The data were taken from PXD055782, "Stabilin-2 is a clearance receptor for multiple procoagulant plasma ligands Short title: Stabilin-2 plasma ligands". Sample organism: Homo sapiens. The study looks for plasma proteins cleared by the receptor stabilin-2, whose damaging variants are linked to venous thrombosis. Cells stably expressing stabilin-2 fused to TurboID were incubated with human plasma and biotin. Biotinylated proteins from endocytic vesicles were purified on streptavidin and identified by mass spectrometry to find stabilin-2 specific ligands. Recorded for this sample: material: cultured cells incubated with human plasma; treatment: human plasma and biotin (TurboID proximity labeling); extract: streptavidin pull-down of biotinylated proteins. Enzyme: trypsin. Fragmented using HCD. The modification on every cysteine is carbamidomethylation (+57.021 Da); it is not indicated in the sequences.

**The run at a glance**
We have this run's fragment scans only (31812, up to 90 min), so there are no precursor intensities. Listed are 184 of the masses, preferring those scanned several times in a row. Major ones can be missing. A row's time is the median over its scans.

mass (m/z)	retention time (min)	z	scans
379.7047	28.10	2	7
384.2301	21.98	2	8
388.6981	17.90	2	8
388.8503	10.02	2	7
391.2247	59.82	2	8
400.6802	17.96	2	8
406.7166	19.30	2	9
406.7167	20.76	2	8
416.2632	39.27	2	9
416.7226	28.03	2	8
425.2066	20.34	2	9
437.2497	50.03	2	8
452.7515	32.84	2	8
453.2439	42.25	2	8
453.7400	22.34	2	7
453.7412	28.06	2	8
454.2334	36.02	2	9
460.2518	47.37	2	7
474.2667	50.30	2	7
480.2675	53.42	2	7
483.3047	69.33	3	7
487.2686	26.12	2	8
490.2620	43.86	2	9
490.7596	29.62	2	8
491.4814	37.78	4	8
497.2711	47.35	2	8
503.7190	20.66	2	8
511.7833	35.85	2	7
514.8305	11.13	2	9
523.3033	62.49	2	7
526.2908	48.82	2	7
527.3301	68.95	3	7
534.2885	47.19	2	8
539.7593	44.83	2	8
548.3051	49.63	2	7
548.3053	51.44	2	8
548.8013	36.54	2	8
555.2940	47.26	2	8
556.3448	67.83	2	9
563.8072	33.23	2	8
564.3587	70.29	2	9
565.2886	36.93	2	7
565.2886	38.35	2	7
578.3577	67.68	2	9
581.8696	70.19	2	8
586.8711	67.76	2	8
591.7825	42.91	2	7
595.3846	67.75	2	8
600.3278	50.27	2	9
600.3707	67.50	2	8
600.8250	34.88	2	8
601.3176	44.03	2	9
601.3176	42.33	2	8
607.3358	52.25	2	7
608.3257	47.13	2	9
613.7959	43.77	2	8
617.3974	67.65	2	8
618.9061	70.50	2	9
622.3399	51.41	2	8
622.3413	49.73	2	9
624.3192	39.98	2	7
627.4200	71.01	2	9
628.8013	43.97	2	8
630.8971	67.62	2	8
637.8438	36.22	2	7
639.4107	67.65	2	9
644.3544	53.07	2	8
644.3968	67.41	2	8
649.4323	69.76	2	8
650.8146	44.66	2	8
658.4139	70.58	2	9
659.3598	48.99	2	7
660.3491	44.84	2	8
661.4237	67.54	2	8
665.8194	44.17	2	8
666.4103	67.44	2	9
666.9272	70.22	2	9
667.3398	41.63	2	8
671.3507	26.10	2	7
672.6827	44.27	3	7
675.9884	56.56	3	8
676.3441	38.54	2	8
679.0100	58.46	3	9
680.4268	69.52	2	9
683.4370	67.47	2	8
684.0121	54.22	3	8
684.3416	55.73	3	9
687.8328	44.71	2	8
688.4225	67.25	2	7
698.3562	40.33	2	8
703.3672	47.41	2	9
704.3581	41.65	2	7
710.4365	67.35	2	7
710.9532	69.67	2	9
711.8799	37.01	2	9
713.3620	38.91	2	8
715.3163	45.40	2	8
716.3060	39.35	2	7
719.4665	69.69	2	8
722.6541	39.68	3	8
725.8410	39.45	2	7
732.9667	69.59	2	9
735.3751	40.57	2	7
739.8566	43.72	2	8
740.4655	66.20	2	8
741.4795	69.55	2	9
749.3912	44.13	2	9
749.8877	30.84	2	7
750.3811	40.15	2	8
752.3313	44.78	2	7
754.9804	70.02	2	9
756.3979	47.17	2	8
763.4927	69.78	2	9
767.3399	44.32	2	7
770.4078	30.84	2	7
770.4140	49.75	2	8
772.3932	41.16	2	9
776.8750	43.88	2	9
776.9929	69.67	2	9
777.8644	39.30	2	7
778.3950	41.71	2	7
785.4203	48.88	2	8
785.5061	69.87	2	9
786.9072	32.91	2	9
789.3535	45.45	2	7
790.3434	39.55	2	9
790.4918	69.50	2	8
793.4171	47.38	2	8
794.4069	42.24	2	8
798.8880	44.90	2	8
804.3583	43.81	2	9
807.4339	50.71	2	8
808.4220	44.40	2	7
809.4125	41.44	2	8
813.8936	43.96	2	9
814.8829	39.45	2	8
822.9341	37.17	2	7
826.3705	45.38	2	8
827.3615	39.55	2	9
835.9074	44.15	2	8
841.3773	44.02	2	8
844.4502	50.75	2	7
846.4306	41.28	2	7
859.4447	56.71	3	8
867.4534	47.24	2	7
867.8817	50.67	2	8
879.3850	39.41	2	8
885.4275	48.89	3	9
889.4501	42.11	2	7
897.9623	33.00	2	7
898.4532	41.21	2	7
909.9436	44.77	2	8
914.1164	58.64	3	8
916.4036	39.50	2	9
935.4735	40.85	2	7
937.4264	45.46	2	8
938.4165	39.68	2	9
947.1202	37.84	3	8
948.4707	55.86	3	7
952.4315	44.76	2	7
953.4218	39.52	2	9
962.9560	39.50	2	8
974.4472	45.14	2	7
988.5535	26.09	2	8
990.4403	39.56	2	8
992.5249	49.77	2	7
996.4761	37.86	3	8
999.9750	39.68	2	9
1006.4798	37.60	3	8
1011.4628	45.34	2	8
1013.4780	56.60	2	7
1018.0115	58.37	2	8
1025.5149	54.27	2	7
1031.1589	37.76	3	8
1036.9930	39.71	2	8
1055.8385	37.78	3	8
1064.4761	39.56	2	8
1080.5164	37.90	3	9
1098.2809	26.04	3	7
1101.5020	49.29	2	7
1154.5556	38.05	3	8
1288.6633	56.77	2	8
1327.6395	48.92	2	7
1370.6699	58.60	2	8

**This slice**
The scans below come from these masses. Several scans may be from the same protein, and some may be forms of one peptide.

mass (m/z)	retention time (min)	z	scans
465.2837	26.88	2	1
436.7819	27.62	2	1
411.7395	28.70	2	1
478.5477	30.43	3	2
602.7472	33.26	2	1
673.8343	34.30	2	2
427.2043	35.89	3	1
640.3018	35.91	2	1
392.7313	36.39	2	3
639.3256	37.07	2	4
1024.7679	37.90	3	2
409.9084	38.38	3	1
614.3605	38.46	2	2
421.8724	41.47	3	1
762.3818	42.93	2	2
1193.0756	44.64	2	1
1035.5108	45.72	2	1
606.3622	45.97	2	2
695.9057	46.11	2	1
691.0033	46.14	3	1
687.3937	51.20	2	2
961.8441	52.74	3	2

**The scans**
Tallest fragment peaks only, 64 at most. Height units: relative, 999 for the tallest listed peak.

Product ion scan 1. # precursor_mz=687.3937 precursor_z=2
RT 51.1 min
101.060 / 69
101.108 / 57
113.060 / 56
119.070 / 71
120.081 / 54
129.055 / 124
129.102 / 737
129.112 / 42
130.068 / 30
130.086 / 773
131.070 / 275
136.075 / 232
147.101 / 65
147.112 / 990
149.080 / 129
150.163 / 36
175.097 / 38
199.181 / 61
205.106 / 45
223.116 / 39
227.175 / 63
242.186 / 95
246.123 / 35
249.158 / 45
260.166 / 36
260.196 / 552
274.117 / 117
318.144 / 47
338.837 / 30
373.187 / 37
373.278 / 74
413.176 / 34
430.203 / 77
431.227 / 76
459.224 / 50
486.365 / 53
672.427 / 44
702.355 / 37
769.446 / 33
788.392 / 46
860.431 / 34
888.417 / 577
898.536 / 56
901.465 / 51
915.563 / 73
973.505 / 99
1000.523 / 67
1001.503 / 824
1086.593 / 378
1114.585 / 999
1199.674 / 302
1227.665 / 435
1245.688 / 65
Proposed peptides:
- (pyro)-QAYISRGELLLK (confidence 99%)
Peaks accounted for: y1 (147.112) | y2 (260.196) | y3 (373.278) | y4 (486.365) | y6 (672.427) | y8 (915.563) | b4 (459.224) | b6 (702.355) | b8 (888.417) | b9 (1001.503) | b10 (1114.585) | b11 (1227.665) | y1-H2O (129.102) | y1-NH3 (130.086) | y2-H2O (242.186) | y8-NH3 (898.536) | a3 (318.144) | a4 (431.227) | a9 (973.505) | a10 (1086.593) | a11 (1199.674) | internal LL-CO (199.181) | internal LL (227.175) | internal SRGE (430.203) | Imm-K (101.108) | Imm-R (129.112) | Imm-Y (136.075)

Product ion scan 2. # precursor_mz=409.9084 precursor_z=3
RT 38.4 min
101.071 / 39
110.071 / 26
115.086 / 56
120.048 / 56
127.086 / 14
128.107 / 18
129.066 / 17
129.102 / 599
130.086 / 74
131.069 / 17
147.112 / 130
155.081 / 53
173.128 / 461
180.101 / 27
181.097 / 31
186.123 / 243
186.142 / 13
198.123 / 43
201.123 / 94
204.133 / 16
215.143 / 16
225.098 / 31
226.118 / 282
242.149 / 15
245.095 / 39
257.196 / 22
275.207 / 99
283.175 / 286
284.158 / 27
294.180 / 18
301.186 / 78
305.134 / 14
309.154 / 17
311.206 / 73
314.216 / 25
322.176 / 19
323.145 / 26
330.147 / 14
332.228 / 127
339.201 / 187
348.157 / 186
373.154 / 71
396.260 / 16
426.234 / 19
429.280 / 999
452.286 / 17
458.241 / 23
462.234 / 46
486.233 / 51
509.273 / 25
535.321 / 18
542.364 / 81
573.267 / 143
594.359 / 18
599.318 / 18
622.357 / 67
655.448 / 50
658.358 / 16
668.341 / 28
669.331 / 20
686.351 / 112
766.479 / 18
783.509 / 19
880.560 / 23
Proposed peptides:
- SLM(ox)PQIIPGKK (confidence 99%)
Peaks accounted for: y1 (147.112) | y2 (275.207) | y3 (332.228) | y4 (429.280) | y4 2+ (215.143) | y5 (542.364) | y6 (655.448) | y7 (783.509) | y8 (880.560) | b2 (201.123) | b3 (348.157) | b5 (573.267) | b6 (686.351) | y1-H2O (129.102) | y1-NH3 (130.086) | y2-H2O (257.196) | y3-H2O (314.216) | y7-NH3 (766.479) | b3-CH4SO (284.158) | b3-H2O (330.147) | b5-CH4SO (509.273) | b6-CH4SO (622.357) | b6-H2O (668.341) | b6-NH3 (669.331) | a2 (173.128) | a6 (658.358) | internal PG-CO (127.086) | internal PG (155.081) | internal GK (186.123) | internal PQ-CO (198.123) | internal PQ (226.118) | internal QI (242.149) | internal M(ox)P (245.095) | internal PGK (283.175) | internal PQI (339.201) | internal M(ox)PQ (373.154) | internal IPGK (396.260) | internal PQII (452.286) | internal LM(ox)PQ (486.233) | Imm-Q (101.071)

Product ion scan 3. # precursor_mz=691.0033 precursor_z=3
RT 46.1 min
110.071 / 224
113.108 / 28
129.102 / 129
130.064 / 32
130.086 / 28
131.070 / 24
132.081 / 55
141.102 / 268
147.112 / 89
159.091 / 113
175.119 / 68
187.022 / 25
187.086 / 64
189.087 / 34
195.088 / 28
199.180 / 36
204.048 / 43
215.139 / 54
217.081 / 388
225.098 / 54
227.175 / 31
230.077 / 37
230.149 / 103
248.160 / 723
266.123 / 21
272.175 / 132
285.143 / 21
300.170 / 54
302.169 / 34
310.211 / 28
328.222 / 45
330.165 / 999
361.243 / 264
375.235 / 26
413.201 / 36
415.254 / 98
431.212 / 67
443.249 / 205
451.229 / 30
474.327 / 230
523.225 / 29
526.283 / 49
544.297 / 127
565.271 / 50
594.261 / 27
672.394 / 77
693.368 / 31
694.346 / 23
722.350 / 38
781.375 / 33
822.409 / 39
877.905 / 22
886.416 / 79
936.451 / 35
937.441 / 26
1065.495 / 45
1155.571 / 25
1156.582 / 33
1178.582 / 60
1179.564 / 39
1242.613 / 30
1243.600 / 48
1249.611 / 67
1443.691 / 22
Proposed peptides:
- LWN(deam)NVGHALENEKNFER (confidence 60%)
- LWNN(deam)VGHALENEKNFER (confidence 35%)
Fragments explained for the leading candidate: y1 (175.119) | y3 (451.229) | y4 (565.271) | y5 (693.368) | y6 (822.409) | y7 (936.451) | y8 (1065.495) | y9 (1178.582) | y12 (1443.691) | y12 2+ (722.350) | y15 2+ (886.416) | b2 (300.170) | y15-NH3 2+ (877.905) | a2 (272.175) | Imm-H (110.071) | Imm-W (159.091)

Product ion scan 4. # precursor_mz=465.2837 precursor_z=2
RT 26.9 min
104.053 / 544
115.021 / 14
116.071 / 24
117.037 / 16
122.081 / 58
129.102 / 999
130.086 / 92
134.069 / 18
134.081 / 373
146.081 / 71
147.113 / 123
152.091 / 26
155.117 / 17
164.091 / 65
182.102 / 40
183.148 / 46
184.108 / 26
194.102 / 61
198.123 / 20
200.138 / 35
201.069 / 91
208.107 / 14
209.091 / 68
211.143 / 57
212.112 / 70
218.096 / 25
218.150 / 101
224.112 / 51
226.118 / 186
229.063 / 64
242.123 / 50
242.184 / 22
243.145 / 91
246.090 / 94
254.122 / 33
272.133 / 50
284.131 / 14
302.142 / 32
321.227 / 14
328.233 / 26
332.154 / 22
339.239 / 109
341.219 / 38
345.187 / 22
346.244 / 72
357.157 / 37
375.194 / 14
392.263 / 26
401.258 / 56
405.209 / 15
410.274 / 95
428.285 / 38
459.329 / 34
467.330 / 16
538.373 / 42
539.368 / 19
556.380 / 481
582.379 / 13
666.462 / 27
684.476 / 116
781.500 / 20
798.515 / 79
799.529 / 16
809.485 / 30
Proposed peptides:
- MNKPLKAK (confidence 99%)
Peaks accounted for: y1 (147.113) | y2 (218.150) | y3 (346.244) | y4 (459.329) | y5 (556.380) | y6 (684.476) | y7 (798.515) | b2 (246.090) | y1-H2O (129.102) | y1-NH3 (130.086) | y2-H2O (200.138) | y3-H2O (328.233) | b2-NH3 (229.063) | b3-NH3 (357.157) | a2 (218.096) | internal KPL (339.239) | internal PLKA (410.274) | internal KPLK (467.330) | Imm-M (104.053)

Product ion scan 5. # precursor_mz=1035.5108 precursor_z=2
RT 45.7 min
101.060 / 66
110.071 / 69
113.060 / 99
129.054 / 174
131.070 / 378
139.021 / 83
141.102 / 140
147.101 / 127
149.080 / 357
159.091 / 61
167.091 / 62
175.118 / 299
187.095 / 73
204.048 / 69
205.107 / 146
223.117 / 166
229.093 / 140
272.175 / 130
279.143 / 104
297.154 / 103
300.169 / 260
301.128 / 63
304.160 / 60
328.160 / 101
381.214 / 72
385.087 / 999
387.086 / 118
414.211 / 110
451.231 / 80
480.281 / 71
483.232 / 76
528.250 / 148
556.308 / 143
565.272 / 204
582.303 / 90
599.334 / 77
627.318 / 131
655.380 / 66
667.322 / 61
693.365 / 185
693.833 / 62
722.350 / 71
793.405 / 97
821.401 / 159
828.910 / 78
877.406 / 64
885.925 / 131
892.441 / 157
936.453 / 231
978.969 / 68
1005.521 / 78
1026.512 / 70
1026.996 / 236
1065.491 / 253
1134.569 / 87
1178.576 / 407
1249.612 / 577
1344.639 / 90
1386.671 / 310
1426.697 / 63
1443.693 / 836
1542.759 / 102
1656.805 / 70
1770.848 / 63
Proposed peptides:
- LWNNVGHALENEKNFER (confidence 99%)
Peaks accounted for: y1 (175.118) | y2 (304.160) | y3 (451.231) | y4 (565.272) | y5 (693.365) | y7 (936.453) | y8 (1065.491) | y9 (1178.576) | y10 (1249.612) | y11 (1386.671) | y11 2+ (693.833) | y12 (1443.693) | y12 2+ (722.350) | y13 (1542.759) | y14 (1656.805) | y14 2+ (828.910) | y15 (1770.848) | y15 2+ (885.925) | y16 2+ (978.969) | b2 (300.169) | b3 (414.211) | b4 (528.250) | b5 (627.318) | b7 (821.401) | b8 (892.441) | b9 (1005.521) | b10 (1134.569) | y15-NH3 2+ (877.406) | b6-NH3 (667.322) | a2 (272.175) | a7 (793.405) | precursor-H2O 2+ (1026.512) | precursor-NH3 2+ (1026.996) | internal NN (229.093) | internal WN (301.128) | internal NNV (328.160) | Imm-H (110.071) | Imm-W (159.091)

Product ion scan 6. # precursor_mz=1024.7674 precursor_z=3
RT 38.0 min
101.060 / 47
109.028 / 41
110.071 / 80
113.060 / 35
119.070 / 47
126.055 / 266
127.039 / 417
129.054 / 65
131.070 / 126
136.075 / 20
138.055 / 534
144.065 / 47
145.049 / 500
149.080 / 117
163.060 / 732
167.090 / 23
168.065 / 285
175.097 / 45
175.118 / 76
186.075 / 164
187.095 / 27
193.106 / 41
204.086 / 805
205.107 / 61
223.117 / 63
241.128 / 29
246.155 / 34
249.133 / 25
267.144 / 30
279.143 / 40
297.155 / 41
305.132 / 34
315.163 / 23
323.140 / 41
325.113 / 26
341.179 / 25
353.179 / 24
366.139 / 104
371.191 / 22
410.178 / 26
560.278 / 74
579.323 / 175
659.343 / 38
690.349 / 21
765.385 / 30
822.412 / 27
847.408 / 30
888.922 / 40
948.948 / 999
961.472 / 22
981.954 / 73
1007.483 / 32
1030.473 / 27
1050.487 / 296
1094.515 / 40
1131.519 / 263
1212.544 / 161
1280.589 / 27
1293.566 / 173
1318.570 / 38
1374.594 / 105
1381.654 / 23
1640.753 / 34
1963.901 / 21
Proposed peptides:
- AN(HexNAc2Hex6)ESRLEEADQLYR (confidence 90%)
Peaks accounted for: y1 (175.118) | y4 (579.323) | y6 (765.385) | y11 2+ (690.349) | y9-NH3 2+ (560.278) | HexNAc fragment (138.055) | HexNAc fragment (144.065) | HexNAc-2H2O (168.065) | HexNAc-H2O (186.075) | HexNAc (204.086) | HexHexNAc (366.139) | Y0 2+ (847.408) | Y1 2+ (948.948) | Y2 2+ (1050.487) | Y3 2+ (1131.519) | Y4 2+ (1212.544) | Y5 2+ (1293.566) | Imm-Y (136.075)

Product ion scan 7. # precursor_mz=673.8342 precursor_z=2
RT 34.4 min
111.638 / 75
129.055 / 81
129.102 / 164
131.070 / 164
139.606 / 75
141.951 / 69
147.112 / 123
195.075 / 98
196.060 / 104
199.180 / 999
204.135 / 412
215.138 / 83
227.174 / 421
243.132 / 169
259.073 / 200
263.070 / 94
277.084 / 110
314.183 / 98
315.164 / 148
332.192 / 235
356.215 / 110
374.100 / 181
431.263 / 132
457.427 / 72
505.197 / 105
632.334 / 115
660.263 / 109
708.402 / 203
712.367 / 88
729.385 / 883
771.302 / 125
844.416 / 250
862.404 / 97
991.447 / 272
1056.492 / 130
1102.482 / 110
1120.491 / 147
Proposed peptides:
- ILEM(ox)DPSNVQGK (confidence 99%)
Peaks accounted for: y1 (147.112) | y2 (204.135) | y3 (332.192) | y4 (431.263) | y6 (632.334) | y7 (729.385) | y8 (844.416) | y9 (991.447) | y10 (1120.491) | b2 (227.174) | b3 (356.215) | y1-H2O (129.102) | y3-H2O (314.183) | y3-NH3 (315.164) | y7-NH3 (712.367) | y10-CH4SO (1056.492) | y10-H2O (1102.482) | a2 (199.180) | internal LE-CO (215.138) | internal LE (243.132) | internal EM(ox)-H2O (259.073) | internal M(ox)D (263.070) | internal EM(ox) (277.084) | internal LEM(ox)D (505.197)

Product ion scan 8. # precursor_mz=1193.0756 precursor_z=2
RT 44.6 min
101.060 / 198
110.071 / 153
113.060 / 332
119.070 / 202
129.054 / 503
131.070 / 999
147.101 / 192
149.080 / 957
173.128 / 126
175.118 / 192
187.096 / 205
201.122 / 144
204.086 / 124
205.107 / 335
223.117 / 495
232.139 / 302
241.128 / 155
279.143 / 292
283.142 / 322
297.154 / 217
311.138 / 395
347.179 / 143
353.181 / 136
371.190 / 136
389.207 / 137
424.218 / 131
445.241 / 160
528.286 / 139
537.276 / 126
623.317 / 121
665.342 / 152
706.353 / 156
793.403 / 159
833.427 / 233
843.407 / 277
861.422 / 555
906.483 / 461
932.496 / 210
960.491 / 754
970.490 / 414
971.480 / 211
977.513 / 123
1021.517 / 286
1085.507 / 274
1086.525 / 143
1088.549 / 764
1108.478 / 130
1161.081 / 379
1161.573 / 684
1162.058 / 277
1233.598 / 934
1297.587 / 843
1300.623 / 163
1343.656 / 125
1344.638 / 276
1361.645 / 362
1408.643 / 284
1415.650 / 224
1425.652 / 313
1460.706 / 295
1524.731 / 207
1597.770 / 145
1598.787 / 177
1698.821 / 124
Proposed peptides:
- YFLQATHVQPDDIGAHM(ox)NVGR (confidence 99%)
Peaks accounted for: y1 (175.118) | y2 (232.139) | y9 (970.490) | y10 (1085.507) | y12 (1297.587) | y13 (1425.652) | y14 (1524.731) | b2 (311.138) | b3 (424.218) | b5 (623.317) | b7 (861.422) | b8 (960.491) | b9 (1088.549) | b11 (1300.623) | b12 (1415.650) | y5-CH4SO (528.286) | y6-CH4SO (665.342) | y8-CH4SO (793.403) | y9-CH4SO (906.483) | y10-CH4SO (1021.517) | y12-CH4SO (1233.598) | y13-CH4SO (1361.645) | y13-NH3 (1408.643) | y15-CH4SO (1597.770) | y16-CH4SO (1698.821) | b6-H2O (706.353) | b7-H2O (843.407) | a2 (283.142) | a7 (833.427) | a8 (932.496) | Imm-H (110.071) | y15-CH4SO iso1 (1598.787)

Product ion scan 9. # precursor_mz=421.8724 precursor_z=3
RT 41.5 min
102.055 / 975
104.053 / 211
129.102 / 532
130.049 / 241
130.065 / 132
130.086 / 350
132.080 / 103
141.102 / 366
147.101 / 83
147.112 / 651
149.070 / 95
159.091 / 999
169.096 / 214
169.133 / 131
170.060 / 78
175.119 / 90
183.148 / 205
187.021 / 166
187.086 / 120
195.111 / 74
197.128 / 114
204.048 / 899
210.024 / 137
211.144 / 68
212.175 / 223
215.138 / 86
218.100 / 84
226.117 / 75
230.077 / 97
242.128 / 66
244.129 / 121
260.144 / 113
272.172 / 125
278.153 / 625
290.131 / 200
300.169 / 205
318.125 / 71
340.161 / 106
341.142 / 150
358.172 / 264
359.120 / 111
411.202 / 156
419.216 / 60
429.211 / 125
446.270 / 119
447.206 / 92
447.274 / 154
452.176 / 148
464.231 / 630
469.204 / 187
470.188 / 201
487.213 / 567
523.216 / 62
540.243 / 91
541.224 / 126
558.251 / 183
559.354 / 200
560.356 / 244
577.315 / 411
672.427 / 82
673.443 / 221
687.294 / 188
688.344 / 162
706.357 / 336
Proposed peptides:
- KDNEAEIWMK (confidence 99%)
Peaks accounted for: y1 (147.112) | y2 (278.153) | y3 (464.231) | y4 (577.315) | y5 (706.357) | b2 (244.129) | b3 (358.172) | b4 (487.213) | b5 (558.251) | b6 (687.294) | y1-H2O (129.102) | y1-NH3 (130.086) | y2-H2O (260.144) | y3-NH3 (447.206) | y5-H2O (688.344) | b2-H2O (226.117) | b3-H2O (340.161) | b3-NH3 (341.142) | b4-H2O (469.204) | b4-NH3 (470.188) | b5-H2O (540.243) | b5-NH3 (541.224) | internal DN (230.077) | internal WM-CO (290.131) | internal IW (300.169) | internal WM (318.125) | internal DNE (359.120) | internal EIW-H2O (411.202) | internal EIW (429.211) | Imm-E (102.055) | Imm-M (104.053) | Imm-W (159.091)

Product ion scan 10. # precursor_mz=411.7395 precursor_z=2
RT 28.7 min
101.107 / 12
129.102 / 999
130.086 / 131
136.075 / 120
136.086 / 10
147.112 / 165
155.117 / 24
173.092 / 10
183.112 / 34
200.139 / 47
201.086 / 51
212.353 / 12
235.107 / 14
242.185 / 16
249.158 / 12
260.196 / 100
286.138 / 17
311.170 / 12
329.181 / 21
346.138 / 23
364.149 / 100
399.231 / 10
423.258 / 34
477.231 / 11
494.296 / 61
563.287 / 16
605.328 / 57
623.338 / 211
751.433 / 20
Proposed peptides:
- AKEAYLK (confidence 99%)
Peaks accounted for: y1 (147.112) | y2 (260.196) | y3 (423.258) | y4 (494.296) | y5 (623.338) | y6 (751.433) | b2 (200.139) | b3 (329.181) | b5 (563.287) | y1-H2O (129.102) | y1-NH3 (130.086) | y2-H2O (242.185) | y5-H2O (605.328) | b2-NH3 (183.112) | b3-H2O (311.170) | internal EA-CO (173.092) | internal EA (201.086) | internal AY (235.107) | internal EAY-H2O (346.138) | internal EAY (364.149) | internal EAYL (477.231) | Imm-K (101.107) | Imm-Y (136.075)

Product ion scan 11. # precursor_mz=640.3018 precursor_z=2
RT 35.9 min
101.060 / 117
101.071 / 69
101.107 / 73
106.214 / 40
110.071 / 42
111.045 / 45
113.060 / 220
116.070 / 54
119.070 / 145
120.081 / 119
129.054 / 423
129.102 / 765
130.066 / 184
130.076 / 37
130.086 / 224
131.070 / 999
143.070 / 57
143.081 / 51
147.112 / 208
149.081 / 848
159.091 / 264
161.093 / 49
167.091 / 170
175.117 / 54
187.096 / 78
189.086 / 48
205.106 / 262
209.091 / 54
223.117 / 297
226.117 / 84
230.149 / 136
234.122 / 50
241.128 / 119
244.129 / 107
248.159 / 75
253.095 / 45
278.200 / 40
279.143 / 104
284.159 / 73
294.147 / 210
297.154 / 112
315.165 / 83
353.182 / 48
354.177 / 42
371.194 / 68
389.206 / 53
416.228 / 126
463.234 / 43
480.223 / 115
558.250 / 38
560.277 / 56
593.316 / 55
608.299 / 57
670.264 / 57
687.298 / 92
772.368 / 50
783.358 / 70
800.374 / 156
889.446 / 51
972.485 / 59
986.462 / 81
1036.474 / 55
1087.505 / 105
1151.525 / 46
Relative to scan 9, this peptide measures about 15.99 Da heavier. The peaks in common include scan 9's b2, b5, b6 and y1. Moved by the same mass: scan 9's y2 to 294.147, y3 to 480.223, y4 to 593.316.
Proposed peptides:
- KDNEAEIWM(ox)K (confidence 99%)
Peaks accounted for: y1 (147.112) | y2 (294.147) | y3 (480.223) | y4 (593.316) | y8 (1036.474) | y9 (1151.525) | b2 (244.129) | b5 (558.250) | b6 (687.298) | b7 (800.374) | b8 (986.462) | y1-H2O (129.102) | y1-NH3 (130.086) | y2-CH4SO (230.149) | y3-CH4SO (416.228) | y9-CH4SO (1087.505) | b2-H2O (226.117) | b6-NH3 (670.264) | b7-NH3 (783.358) | a1 (101.107) | precursor-CH4SO 2+ (608.299) | Imm-W (159.091)

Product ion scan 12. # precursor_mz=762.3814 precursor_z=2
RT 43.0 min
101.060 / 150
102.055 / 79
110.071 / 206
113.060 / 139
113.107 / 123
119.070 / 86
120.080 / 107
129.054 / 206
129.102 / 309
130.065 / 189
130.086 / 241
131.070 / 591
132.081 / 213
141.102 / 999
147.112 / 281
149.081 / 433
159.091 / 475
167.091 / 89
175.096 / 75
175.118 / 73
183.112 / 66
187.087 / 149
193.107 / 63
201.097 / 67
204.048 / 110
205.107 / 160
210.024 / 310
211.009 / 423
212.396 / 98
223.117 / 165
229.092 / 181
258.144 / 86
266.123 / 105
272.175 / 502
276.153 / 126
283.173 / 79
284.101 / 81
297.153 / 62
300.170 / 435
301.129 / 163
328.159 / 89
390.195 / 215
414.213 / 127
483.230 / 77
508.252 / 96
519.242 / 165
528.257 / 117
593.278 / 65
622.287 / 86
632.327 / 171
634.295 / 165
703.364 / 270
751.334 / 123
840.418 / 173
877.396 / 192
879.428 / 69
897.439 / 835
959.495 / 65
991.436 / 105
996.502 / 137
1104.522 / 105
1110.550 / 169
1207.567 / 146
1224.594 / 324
Compared with scan 5, the neutral mass is about 546.26 Da lighter. The peaks in common include that scan's b2, b3 and b4. Moved by the same mass: scan 5's y5 to 147.112 (y1 here), y7 to 390.195 (y3 here), y8 to 519.242 (y4 here), y9 to 632.327 (y5 here), y10 to 703.364 (y6 here).
Proposed peptides:
- LWNNVGHALENEK (confidence 99%)
Peaks accounted for: y1 (147.112) | y2 (276.153) | y3 (390.195) | y4 (519.242) | y5 (632.327) | y6 (703.364) | y7 (840.418) | y8 (897.439) | y9 (996.502) | y10 (1110.550) | y11 (1224.594) | b2 (300.170) | b3 (414.213) | b4 (528.257) | y1-H2O (129.102) | y1-NH3 (130.086) | y2-H2O (258.144) | y8-H2O (879.428) | y11-NH3 (1207.567) | a2 (272.175) | internal NN-CO (201.097) | internal NN (229.092) | internal GHA (266.123) | internal WN (301.129) | internal NNV (328.159) | Imm-E (102.055) | Imm-H (110.071) | Imm-W (159.091)

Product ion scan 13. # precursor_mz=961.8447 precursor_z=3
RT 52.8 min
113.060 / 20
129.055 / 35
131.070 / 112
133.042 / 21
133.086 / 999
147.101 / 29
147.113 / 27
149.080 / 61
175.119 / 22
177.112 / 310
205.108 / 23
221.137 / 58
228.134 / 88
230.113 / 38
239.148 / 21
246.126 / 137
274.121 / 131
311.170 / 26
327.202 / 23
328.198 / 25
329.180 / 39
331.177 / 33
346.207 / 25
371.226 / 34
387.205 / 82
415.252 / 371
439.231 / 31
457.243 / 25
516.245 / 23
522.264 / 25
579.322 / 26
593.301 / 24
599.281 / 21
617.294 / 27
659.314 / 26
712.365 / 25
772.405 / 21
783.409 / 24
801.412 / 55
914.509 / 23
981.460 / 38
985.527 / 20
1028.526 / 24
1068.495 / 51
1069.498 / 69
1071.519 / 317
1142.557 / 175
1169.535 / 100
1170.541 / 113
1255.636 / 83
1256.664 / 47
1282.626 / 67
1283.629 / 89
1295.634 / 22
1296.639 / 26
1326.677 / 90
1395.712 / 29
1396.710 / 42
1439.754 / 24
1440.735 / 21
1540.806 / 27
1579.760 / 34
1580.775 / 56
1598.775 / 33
Proposed peptides:
- DLLKAERCLLETLALAPHEEYIQR via the M+2 peak (confidence 90%)
Peaks accounted for: y1 (175.119) | y4 (579.322) | y8 (1071.519) | y9 (1142.557) | y10 (1255.636) | y11 (1326.677) | y12 (1439.754) | y13 (1540.806) | y17 2+ (1028.526) | Imm-C(cam) (133.042)

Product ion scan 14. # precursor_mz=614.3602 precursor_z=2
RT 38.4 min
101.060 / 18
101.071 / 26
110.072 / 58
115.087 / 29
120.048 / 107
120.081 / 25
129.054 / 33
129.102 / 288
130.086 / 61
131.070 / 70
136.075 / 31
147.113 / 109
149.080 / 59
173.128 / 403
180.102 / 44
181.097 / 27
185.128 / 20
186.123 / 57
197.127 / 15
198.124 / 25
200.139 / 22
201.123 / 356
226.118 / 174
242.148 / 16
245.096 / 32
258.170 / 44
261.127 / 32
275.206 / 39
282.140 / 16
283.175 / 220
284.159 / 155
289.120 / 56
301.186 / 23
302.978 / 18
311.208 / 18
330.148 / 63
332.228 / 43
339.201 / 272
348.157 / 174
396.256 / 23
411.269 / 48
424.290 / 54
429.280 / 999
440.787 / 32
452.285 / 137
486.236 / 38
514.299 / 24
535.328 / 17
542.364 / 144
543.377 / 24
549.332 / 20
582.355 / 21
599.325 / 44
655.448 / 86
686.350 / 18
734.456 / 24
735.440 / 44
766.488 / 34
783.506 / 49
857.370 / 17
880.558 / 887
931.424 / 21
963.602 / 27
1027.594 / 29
Same neutral mass as scan 2, at another charge and at about the same time. The peaks in common include scan 2's y1, y2, y3, y4, y5, y6, y7 and y8.
Proposed peptides:
- SLM(ox)PQIIPGKK (confidence 99%)
Peaks accounted for: y1 (147.113) | y2 (275.206) | y3 (332.228) | y4 (429.280) | y5 (542.364) | y6 (655.448) | y7 (783.506) | y8 (880.558) | y8 2+ (440.787) | y9 (1027.594) | y9 2+ (514.299) | b2 (201.123) | b3 (348.157) | b6 (686.350) | y1-H2O (129.102) | y1-NH3 (130.086) | y4-H2O (411.269) | y9-CH4SO (963.602) | b3-CH4SO (284.159) | b3-H2O (330.148) | b7-CH4SO (735.440) | a2 (173.128) | precursor-CH4SO 2+ (582.355) | internal GK (186.123) | internal PQ-CO (198.124) | internal PQ (226.118) | internal QI (242.148) | internal M(ox)P (245.096) | internal LM(ox) (261.127) | internal PGK (283.175) | internal PQI (339.201) | internal IPGK (396.256) | internal PQII (452.285) | internal LM(ox)PQ (486.236) | Imm-Q (101.071)

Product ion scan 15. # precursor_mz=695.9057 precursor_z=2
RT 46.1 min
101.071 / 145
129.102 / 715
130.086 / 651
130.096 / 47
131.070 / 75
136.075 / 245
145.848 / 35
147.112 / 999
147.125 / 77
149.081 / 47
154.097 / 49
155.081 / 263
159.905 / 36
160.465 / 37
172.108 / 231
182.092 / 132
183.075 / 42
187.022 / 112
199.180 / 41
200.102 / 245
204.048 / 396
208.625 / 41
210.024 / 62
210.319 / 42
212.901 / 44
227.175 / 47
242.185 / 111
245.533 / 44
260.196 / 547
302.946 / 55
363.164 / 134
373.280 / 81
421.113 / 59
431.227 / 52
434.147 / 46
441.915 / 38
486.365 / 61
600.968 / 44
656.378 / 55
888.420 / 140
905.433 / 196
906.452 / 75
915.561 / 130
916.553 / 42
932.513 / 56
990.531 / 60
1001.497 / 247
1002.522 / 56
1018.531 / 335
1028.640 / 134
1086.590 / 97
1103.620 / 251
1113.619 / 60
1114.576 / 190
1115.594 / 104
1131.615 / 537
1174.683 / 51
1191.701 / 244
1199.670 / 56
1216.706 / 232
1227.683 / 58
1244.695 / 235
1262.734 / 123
Relative to scan 1, the neutral mass is about 17.02 Da heavier. Recurring here: that scan's y1, y2, y3, y4 and y8. Shifted by that mass: that scan's b8 to 905.433, b9 to 1018.531, b10 to 1131.615, b11 to 1244.695.
Proposed peptides:
- QAYISRGELLLK (confidence 99%)
Peaks accounted for: y1 (147.112) | y2 (260.196) | y3 (373.280) | y4 (486.365) | y8 (915.561) | y9 (1028.640) | y10 (1191.701) | y11 (1262.734) | b2 (200.102) | b3 (363.164) | b8 (905.433) | b9 (1018.531) | b10 (1131.615) | b11 (1244.695) | y1-H2O (129.102) | y1-NH3 (130.086) | y2-H2O (242.185) | y10-NH3 (1174.683) | b2-H2O (182.092) | b2-NH3 (183.075) | b8-NH3 (888.420) | b9-NH3 (1001.497) | b10-H2O (1113.619) | b10-NH3 (1114.576) | b11-NH3 (1227.683) | a1 (101.071) | a2 (172.108) | a9 (990.531) | a10 (1103.620) | a11 (1216.706) | internal LL-CO (199.180) | internal LL (227.175) | Imm-Y (136.075)

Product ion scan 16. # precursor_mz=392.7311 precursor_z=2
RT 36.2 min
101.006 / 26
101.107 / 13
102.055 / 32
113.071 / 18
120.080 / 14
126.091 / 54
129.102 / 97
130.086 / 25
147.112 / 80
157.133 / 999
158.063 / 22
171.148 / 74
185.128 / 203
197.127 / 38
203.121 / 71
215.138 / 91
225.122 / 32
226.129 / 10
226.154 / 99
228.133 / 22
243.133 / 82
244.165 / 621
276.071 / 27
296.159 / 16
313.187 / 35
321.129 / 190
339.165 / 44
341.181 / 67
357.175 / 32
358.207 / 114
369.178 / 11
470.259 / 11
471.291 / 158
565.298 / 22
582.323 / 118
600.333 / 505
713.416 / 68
Proposed peptides:
- ALELNPK (confidence 99%)
Peaks accounted for: y1 (147.112) | y2 (244.165) | y3 (358.207) | y4 (471.291) | y5 (600.333) | y6 (713.416) | b2 (185.128) | y1-H2O (129.102) | y1-NH3 (130.086) | y2-H2O (226.154) | y3-NH3 (341.181) | y5-H2O (582.323) | b3-H2O (296.159) | a2 (157.133) | internal LE-CO (215.138) | internal LE-H2O (225.122) | internal LN (228.133) | internal LE (243.133) | internal ELN-H2O (339.165) | internal ELN (357.175) | internal LELN (470.259) | Imm-K (101.107) | Imm-E (102.055)

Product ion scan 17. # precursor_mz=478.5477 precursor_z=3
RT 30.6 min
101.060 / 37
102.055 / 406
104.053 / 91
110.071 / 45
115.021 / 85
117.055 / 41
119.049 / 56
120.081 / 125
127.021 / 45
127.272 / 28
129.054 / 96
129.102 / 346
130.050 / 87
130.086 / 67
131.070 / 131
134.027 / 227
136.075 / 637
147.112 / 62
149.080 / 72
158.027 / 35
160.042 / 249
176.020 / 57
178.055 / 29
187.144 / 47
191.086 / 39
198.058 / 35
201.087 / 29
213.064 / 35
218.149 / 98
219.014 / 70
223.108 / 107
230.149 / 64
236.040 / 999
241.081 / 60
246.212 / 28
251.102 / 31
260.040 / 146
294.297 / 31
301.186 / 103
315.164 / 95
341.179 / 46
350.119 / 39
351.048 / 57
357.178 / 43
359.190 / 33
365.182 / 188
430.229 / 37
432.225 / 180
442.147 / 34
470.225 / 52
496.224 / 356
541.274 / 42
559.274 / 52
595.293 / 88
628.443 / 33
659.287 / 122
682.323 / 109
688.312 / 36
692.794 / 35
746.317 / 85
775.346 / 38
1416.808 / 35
Proposed peptides:
- TKEAEESYMM(ox)AK (confidence 98%)
Peaks accounted for: y1 (147.112) | y2 (218.149) | y3 (365.182) | y4 (496.224) | y5 (659.287) | y6 (746.317) | b2 (230.149) | b3 (359.190) | b4 (430.229) | b5 (559.274) | b6 (688.312) | b7 (775.346) | y1-H2O (129.102) | y1-NH3 (130.086) | y3-CH4SO (301.186) | y4-CH4SO (432.225) | y5-CH4SO (595.293) | y6-CH4SO (682.323) | b3-H2O (341.179) | internal MM(ox)A (350.119) | internal YMM(ox) (442.147) | Imm-E (102.055) | Imm-M (104.053) | Imm-Y (136.075)

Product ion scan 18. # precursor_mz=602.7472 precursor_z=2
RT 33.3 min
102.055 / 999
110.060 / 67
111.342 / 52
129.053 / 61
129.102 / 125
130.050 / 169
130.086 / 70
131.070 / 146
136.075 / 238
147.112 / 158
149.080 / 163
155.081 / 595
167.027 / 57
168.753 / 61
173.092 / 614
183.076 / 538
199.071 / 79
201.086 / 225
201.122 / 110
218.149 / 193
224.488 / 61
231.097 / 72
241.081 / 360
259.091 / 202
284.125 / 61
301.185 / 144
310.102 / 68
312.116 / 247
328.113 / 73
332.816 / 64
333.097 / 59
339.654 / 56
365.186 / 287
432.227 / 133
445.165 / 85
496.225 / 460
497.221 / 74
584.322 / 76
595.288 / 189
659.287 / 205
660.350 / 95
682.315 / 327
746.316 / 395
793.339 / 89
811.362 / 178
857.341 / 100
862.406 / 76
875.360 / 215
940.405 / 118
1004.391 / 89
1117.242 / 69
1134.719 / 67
Relative to scan 17, the neutral mass is about 229.14 Da lighter. Shared peaks include scan 17's y1, y2, y3, y4, y5 and y6. Shifted by that mass: that scan's b4 to 201.086 (b2 here).
Proposed peptides:
- EAEESYMM(ox)AK (confidence 95%)
Peaks accounted for: y1 (147.112) | y2 (218.149) | y3 (365.186) | y4 (496.225) | y5 (659.287) | y6 (746.316) | y7 (875.360) | b2 (201.086) | y1-H2O (129.102) | y1-NH3 (130.086) | y2-NH3 (201.122) | y3-CH4SO (301.185) | y4-CH4SO (432.227) | y5-CH4SO (595.288) | y6-CH4SO (682.315) | y7-CH4SO (811.362) | y8-CH4SO (940.405) | b2-H2O (183.076) | b3-H2O (312.116) | a1 (102.055) | a2 (173.092) | internal EE-CO (231.097) | internal EE-H2O (241.081) | internal EE (259.091) | Imm-Y (136.075)

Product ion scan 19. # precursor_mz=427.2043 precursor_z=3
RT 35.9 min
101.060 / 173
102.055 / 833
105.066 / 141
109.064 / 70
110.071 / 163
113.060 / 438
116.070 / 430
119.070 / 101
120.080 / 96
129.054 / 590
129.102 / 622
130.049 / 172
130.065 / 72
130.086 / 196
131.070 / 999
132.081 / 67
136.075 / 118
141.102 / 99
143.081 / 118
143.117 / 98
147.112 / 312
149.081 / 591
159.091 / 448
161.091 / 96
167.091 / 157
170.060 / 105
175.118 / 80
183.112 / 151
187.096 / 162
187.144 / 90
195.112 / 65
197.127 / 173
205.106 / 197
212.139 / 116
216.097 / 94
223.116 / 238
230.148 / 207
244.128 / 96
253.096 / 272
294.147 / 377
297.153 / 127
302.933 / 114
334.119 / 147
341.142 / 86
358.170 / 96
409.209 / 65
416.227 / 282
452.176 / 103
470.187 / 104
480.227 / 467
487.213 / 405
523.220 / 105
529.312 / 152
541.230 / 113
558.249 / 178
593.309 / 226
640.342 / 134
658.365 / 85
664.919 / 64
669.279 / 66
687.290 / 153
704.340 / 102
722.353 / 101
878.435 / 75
Same neutral mass as scan 11, at another charge and at about the same time. Recurring here: scan 11's b2, b5, b6, y1, y2, y3 and y4.
Proposed peptides:
- KDNEAEIWM(ox)K (confidence 99%)
Peaks accounted for: y1 (147.112) | y2 (294.147) | y3 (480.227) | y4 (593.309) | y5 (722.353) | b2 (244.128) | b3 (358.170) | b4 (487.213) | b5 (558.249) | b6 (687.290) | y1-H2O (129.102) | y1-NH3 (130.086) | y2-CH4SO (230.148) | y3-CH4SO (416.227) | y4-CH4SO (529.312) | y5-H2O (704.340) | b3-NH3 (341.142) | b4-NH3 (470.187) | b6-H2O (669.279) | Imm-E (102.055) | Imm-W (159.091)

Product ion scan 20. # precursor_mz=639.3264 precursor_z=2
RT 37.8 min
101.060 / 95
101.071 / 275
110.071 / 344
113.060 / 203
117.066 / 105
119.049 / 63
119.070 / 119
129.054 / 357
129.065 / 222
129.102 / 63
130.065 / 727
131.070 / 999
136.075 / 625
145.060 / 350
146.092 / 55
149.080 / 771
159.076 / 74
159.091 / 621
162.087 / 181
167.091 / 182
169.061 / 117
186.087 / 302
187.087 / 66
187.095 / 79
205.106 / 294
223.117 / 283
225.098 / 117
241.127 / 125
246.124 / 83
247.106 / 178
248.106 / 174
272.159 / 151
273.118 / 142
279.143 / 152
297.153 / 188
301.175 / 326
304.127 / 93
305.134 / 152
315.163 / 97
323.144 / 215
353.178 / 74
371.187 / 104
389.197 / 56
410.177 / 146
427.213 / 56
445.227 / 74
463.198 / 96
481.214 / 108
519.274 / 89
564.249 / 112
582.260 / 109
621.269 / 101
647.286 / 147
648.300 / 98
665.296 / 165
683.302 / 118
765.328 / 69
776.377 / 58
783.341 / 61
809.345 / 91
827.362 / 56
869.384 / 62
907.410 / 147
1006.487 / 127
Proposed peptides:
- SAIVMQESGEVK (confidence 75%)
- other (confidence 25%)
Peaks accounted for: y5 (519.274) | y7 (776.377) | y8 (907.410) | y9 (1006.487) | b2 (159.076) | b3 (272.159) | y1-H2O (129.102) | Imm-Q (101.071)

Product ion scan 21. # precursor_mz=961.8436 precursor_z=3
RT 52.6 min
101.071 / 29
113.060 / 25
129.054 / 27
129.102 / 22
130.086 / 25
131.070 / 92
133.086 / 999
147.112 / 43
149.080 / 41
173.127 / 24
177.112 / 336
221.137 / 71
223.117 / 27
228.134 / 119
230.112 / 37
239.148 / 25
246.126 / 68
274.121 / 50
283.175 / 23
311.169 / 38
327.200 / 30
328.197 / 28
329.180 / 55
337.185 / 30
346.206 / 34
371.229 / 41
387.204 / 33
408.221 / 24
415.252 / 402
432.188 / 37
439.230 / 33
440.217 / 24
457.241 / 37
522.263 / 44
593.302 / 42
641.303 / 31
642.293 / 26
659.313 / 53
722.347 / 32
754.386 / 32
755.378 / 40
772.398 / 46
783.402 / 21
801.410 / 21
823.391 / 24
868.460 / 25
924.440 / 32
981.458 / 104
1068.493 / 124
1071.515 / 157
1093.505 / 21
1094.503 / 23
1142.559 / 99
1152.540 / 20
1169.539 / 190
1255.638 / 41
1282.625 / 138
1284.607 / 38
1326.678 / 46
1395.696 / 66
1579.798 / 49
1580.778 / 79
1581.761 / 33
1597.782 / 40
Proposed peptides:
- DLLKAERCLLETLALAPHEEYIQR via the M+2 peak (confidence 60%)
- other (confidence 40%)
Peaks accounted for: y8 (1071.515) | y9 (1142.559) | y10 (1255.638) | y11 (1326.678) | Imm-Q (101.071)

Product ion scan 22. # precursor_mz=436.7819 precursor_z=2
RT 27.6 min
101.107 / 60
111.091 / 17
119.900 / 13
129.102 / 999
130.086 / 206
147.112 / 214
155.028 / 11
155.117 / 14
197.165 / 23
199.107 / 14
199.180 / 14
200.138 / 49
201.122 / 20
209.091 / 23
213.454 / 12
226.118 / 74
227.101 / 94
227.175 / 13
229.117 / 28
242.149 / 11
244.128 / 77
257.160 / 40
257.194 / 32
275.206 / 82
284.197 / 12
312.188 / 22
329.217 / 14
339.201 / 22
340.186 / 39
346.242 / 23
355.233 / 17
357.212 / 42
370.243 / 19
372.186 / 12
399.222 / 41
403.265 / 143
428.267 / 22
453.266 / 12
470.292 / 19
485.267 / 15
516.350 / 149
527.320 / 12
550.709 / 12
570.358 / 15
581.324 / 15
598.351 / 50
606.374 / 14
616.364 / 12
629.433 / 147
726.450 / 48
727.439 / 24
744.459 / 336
Proposed peptides:
- KDILGAKK (confidence 99%)
Peaks accounted for: y1 (147.112) | y2 (275.206) | y3 (346.242) | y4 (403.265) | y5 (516.350) | y6 (629.433) | y7 (744.459) | b2 (244.128) | b3 (357.212) | b4 (470.292) | b5 (527.320) | b6 (598.351) | b7 (726.450) | y1-H2O (129.102) | y1-NH3 (130.086) | y2-H2O (257.194) | y7-NH3 (727.439) | b2-H2O (226.118) | b2-NH3 (227.101) | b3-H2O (339.201) | b3-NH3 (340.186) | b4-NH3 (453.266) | b6-NH3 (581.324) | a1 (101.107) | a3 (329.217) | a6 (570.358) | precursor-NH3 2+ (428.267) | internal IL-CO (199.180) | internal AK (200.138) | internal DI-CO (201.122) | internal IL (227.175) | internal DI (229.117) | internal LGA (242.149) | internal GAK (257.160) | internal ILG (284.197) | internal ILGA (355.233) | internal LGAK (370.243) | internal DILG (399.222)

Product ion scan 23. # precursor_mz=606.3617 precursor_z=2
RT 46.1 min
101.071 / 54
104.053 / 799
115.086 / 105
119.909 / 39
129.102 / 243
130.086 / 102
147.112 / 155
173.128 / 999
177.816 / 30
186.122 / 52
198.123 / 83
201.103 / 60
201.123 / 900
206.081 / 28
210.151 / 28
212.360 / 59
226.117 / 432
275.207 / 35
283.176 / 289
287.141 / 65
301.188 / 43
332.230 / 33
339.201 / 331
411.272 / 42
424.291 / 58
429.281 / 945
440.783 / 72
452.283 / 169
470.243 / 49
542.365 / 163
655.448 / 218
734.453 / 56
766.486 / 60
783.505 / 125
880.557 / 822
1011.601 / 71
Against scan 2, the neutral mass is about 15.99 Da lighter. Shared peaks include scan 2's y1, y2, y3, y4, y5, y6, y7 and y8.
Proposed peptides:
- SLMPQIIPGKK (confidence 99%)
Peaks accounted for: y1 (147.112) | y2 (275.207) | y3 (332.230) | y4 (429.281) | y5 (542.365) | y6 (655.448) | y7 (783.505) | y8 (880.557) | y8 2+ (440.783) | y9 (1011.601) | b2 (201.123) | y1-H2O (129.102) | y1-NH3 (130.086) | y4-H2O (411.272) | y7-NH3 (766.486) | a2 (173.128) | internal GK (186.122) | internal PQ-CO (198.123) | internal PQ (226.117) | internal PGK (283.176) | internal PQI (339.201) | internal PQII (452.283) | internal LMPQ (470.243) | Imm-Q (101.071) | Imm-M (104.053)

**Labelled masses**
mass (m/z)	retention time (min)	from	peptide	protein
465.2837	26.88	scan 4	MNKPLKAK	TMTC3
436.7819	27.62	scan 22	KDILGAKK	TMTC3
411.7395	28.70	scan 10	AKEAYLK	TMTC3
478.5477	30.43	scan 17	TKEAEESYMM(ox)AK	TMTC3
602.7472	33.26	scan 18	EAEESYMM(ox)AK	TMTC3
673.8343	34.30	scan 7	ILEM(ox)DPSNVQGK	TMTC3
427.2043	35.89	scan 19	KDNEAEIWM(ox)K	TMTC3
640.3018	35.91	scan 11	KDNEAEIWM(ox)K	TMTC3
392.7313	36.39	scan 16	ALELNPK	TMTC3 (or a close relative)
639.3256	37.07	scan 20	SAIVMQESGEVK (uncertain)	TMTC3, if the peptide is right
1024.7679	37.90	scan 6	AN(HexNAc2Hex6)ESRLEEADQLYR	TMTC3
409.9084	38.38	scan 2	SLM(ox)PQIIPGKK	TMTC3
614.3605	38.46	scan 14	SLM(ox)PQIIPGKK	TMTC3
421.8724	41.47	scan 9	KDNEAEIWMK	TMTC3
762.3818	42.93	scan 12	LWNNVGHALENEK	TMTC3
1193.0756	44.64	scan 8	YFLQATHVQPDDIGAHM(ox)NVGR	TMTC3
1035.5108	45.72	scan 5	LWNNVGHALENEKNFER	TMTC3
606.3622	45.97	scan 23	SLMPQIIPGKK	TMTC3
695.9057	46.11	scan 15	QAYISRGELLLK	TMTC3
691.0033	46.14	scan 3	LWN(deam)NVGHALENEKNFER (site uncertain)	TMTC3
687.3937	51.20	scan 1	(pyro)-QAYISRGELLLK	TMTC3
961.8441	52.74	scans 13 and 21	DLLKAERCLLETLALAPHEEYIQR via the M+2 peak	TMTC3

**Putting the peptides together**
- Scans 1, 2, 3, 4, 5, 6, 7, 8, 9, 10, 11, 12, 13, 14, 15, 16, 17, 18, 19, 22 and 23: 15 peptides of Protein O-mannosyl-transferase TMTC3 (TMTC3, Q6ZXV5). These scans cover residues 448-464, 468-488, 496-518, 540-553, 564-588, 624-630, 684-693, 752-759, 764-775 and 787-810 of its 915 residues. 1 of the peptides could also come from a close relative. Scans 20 and 21 may belong here too.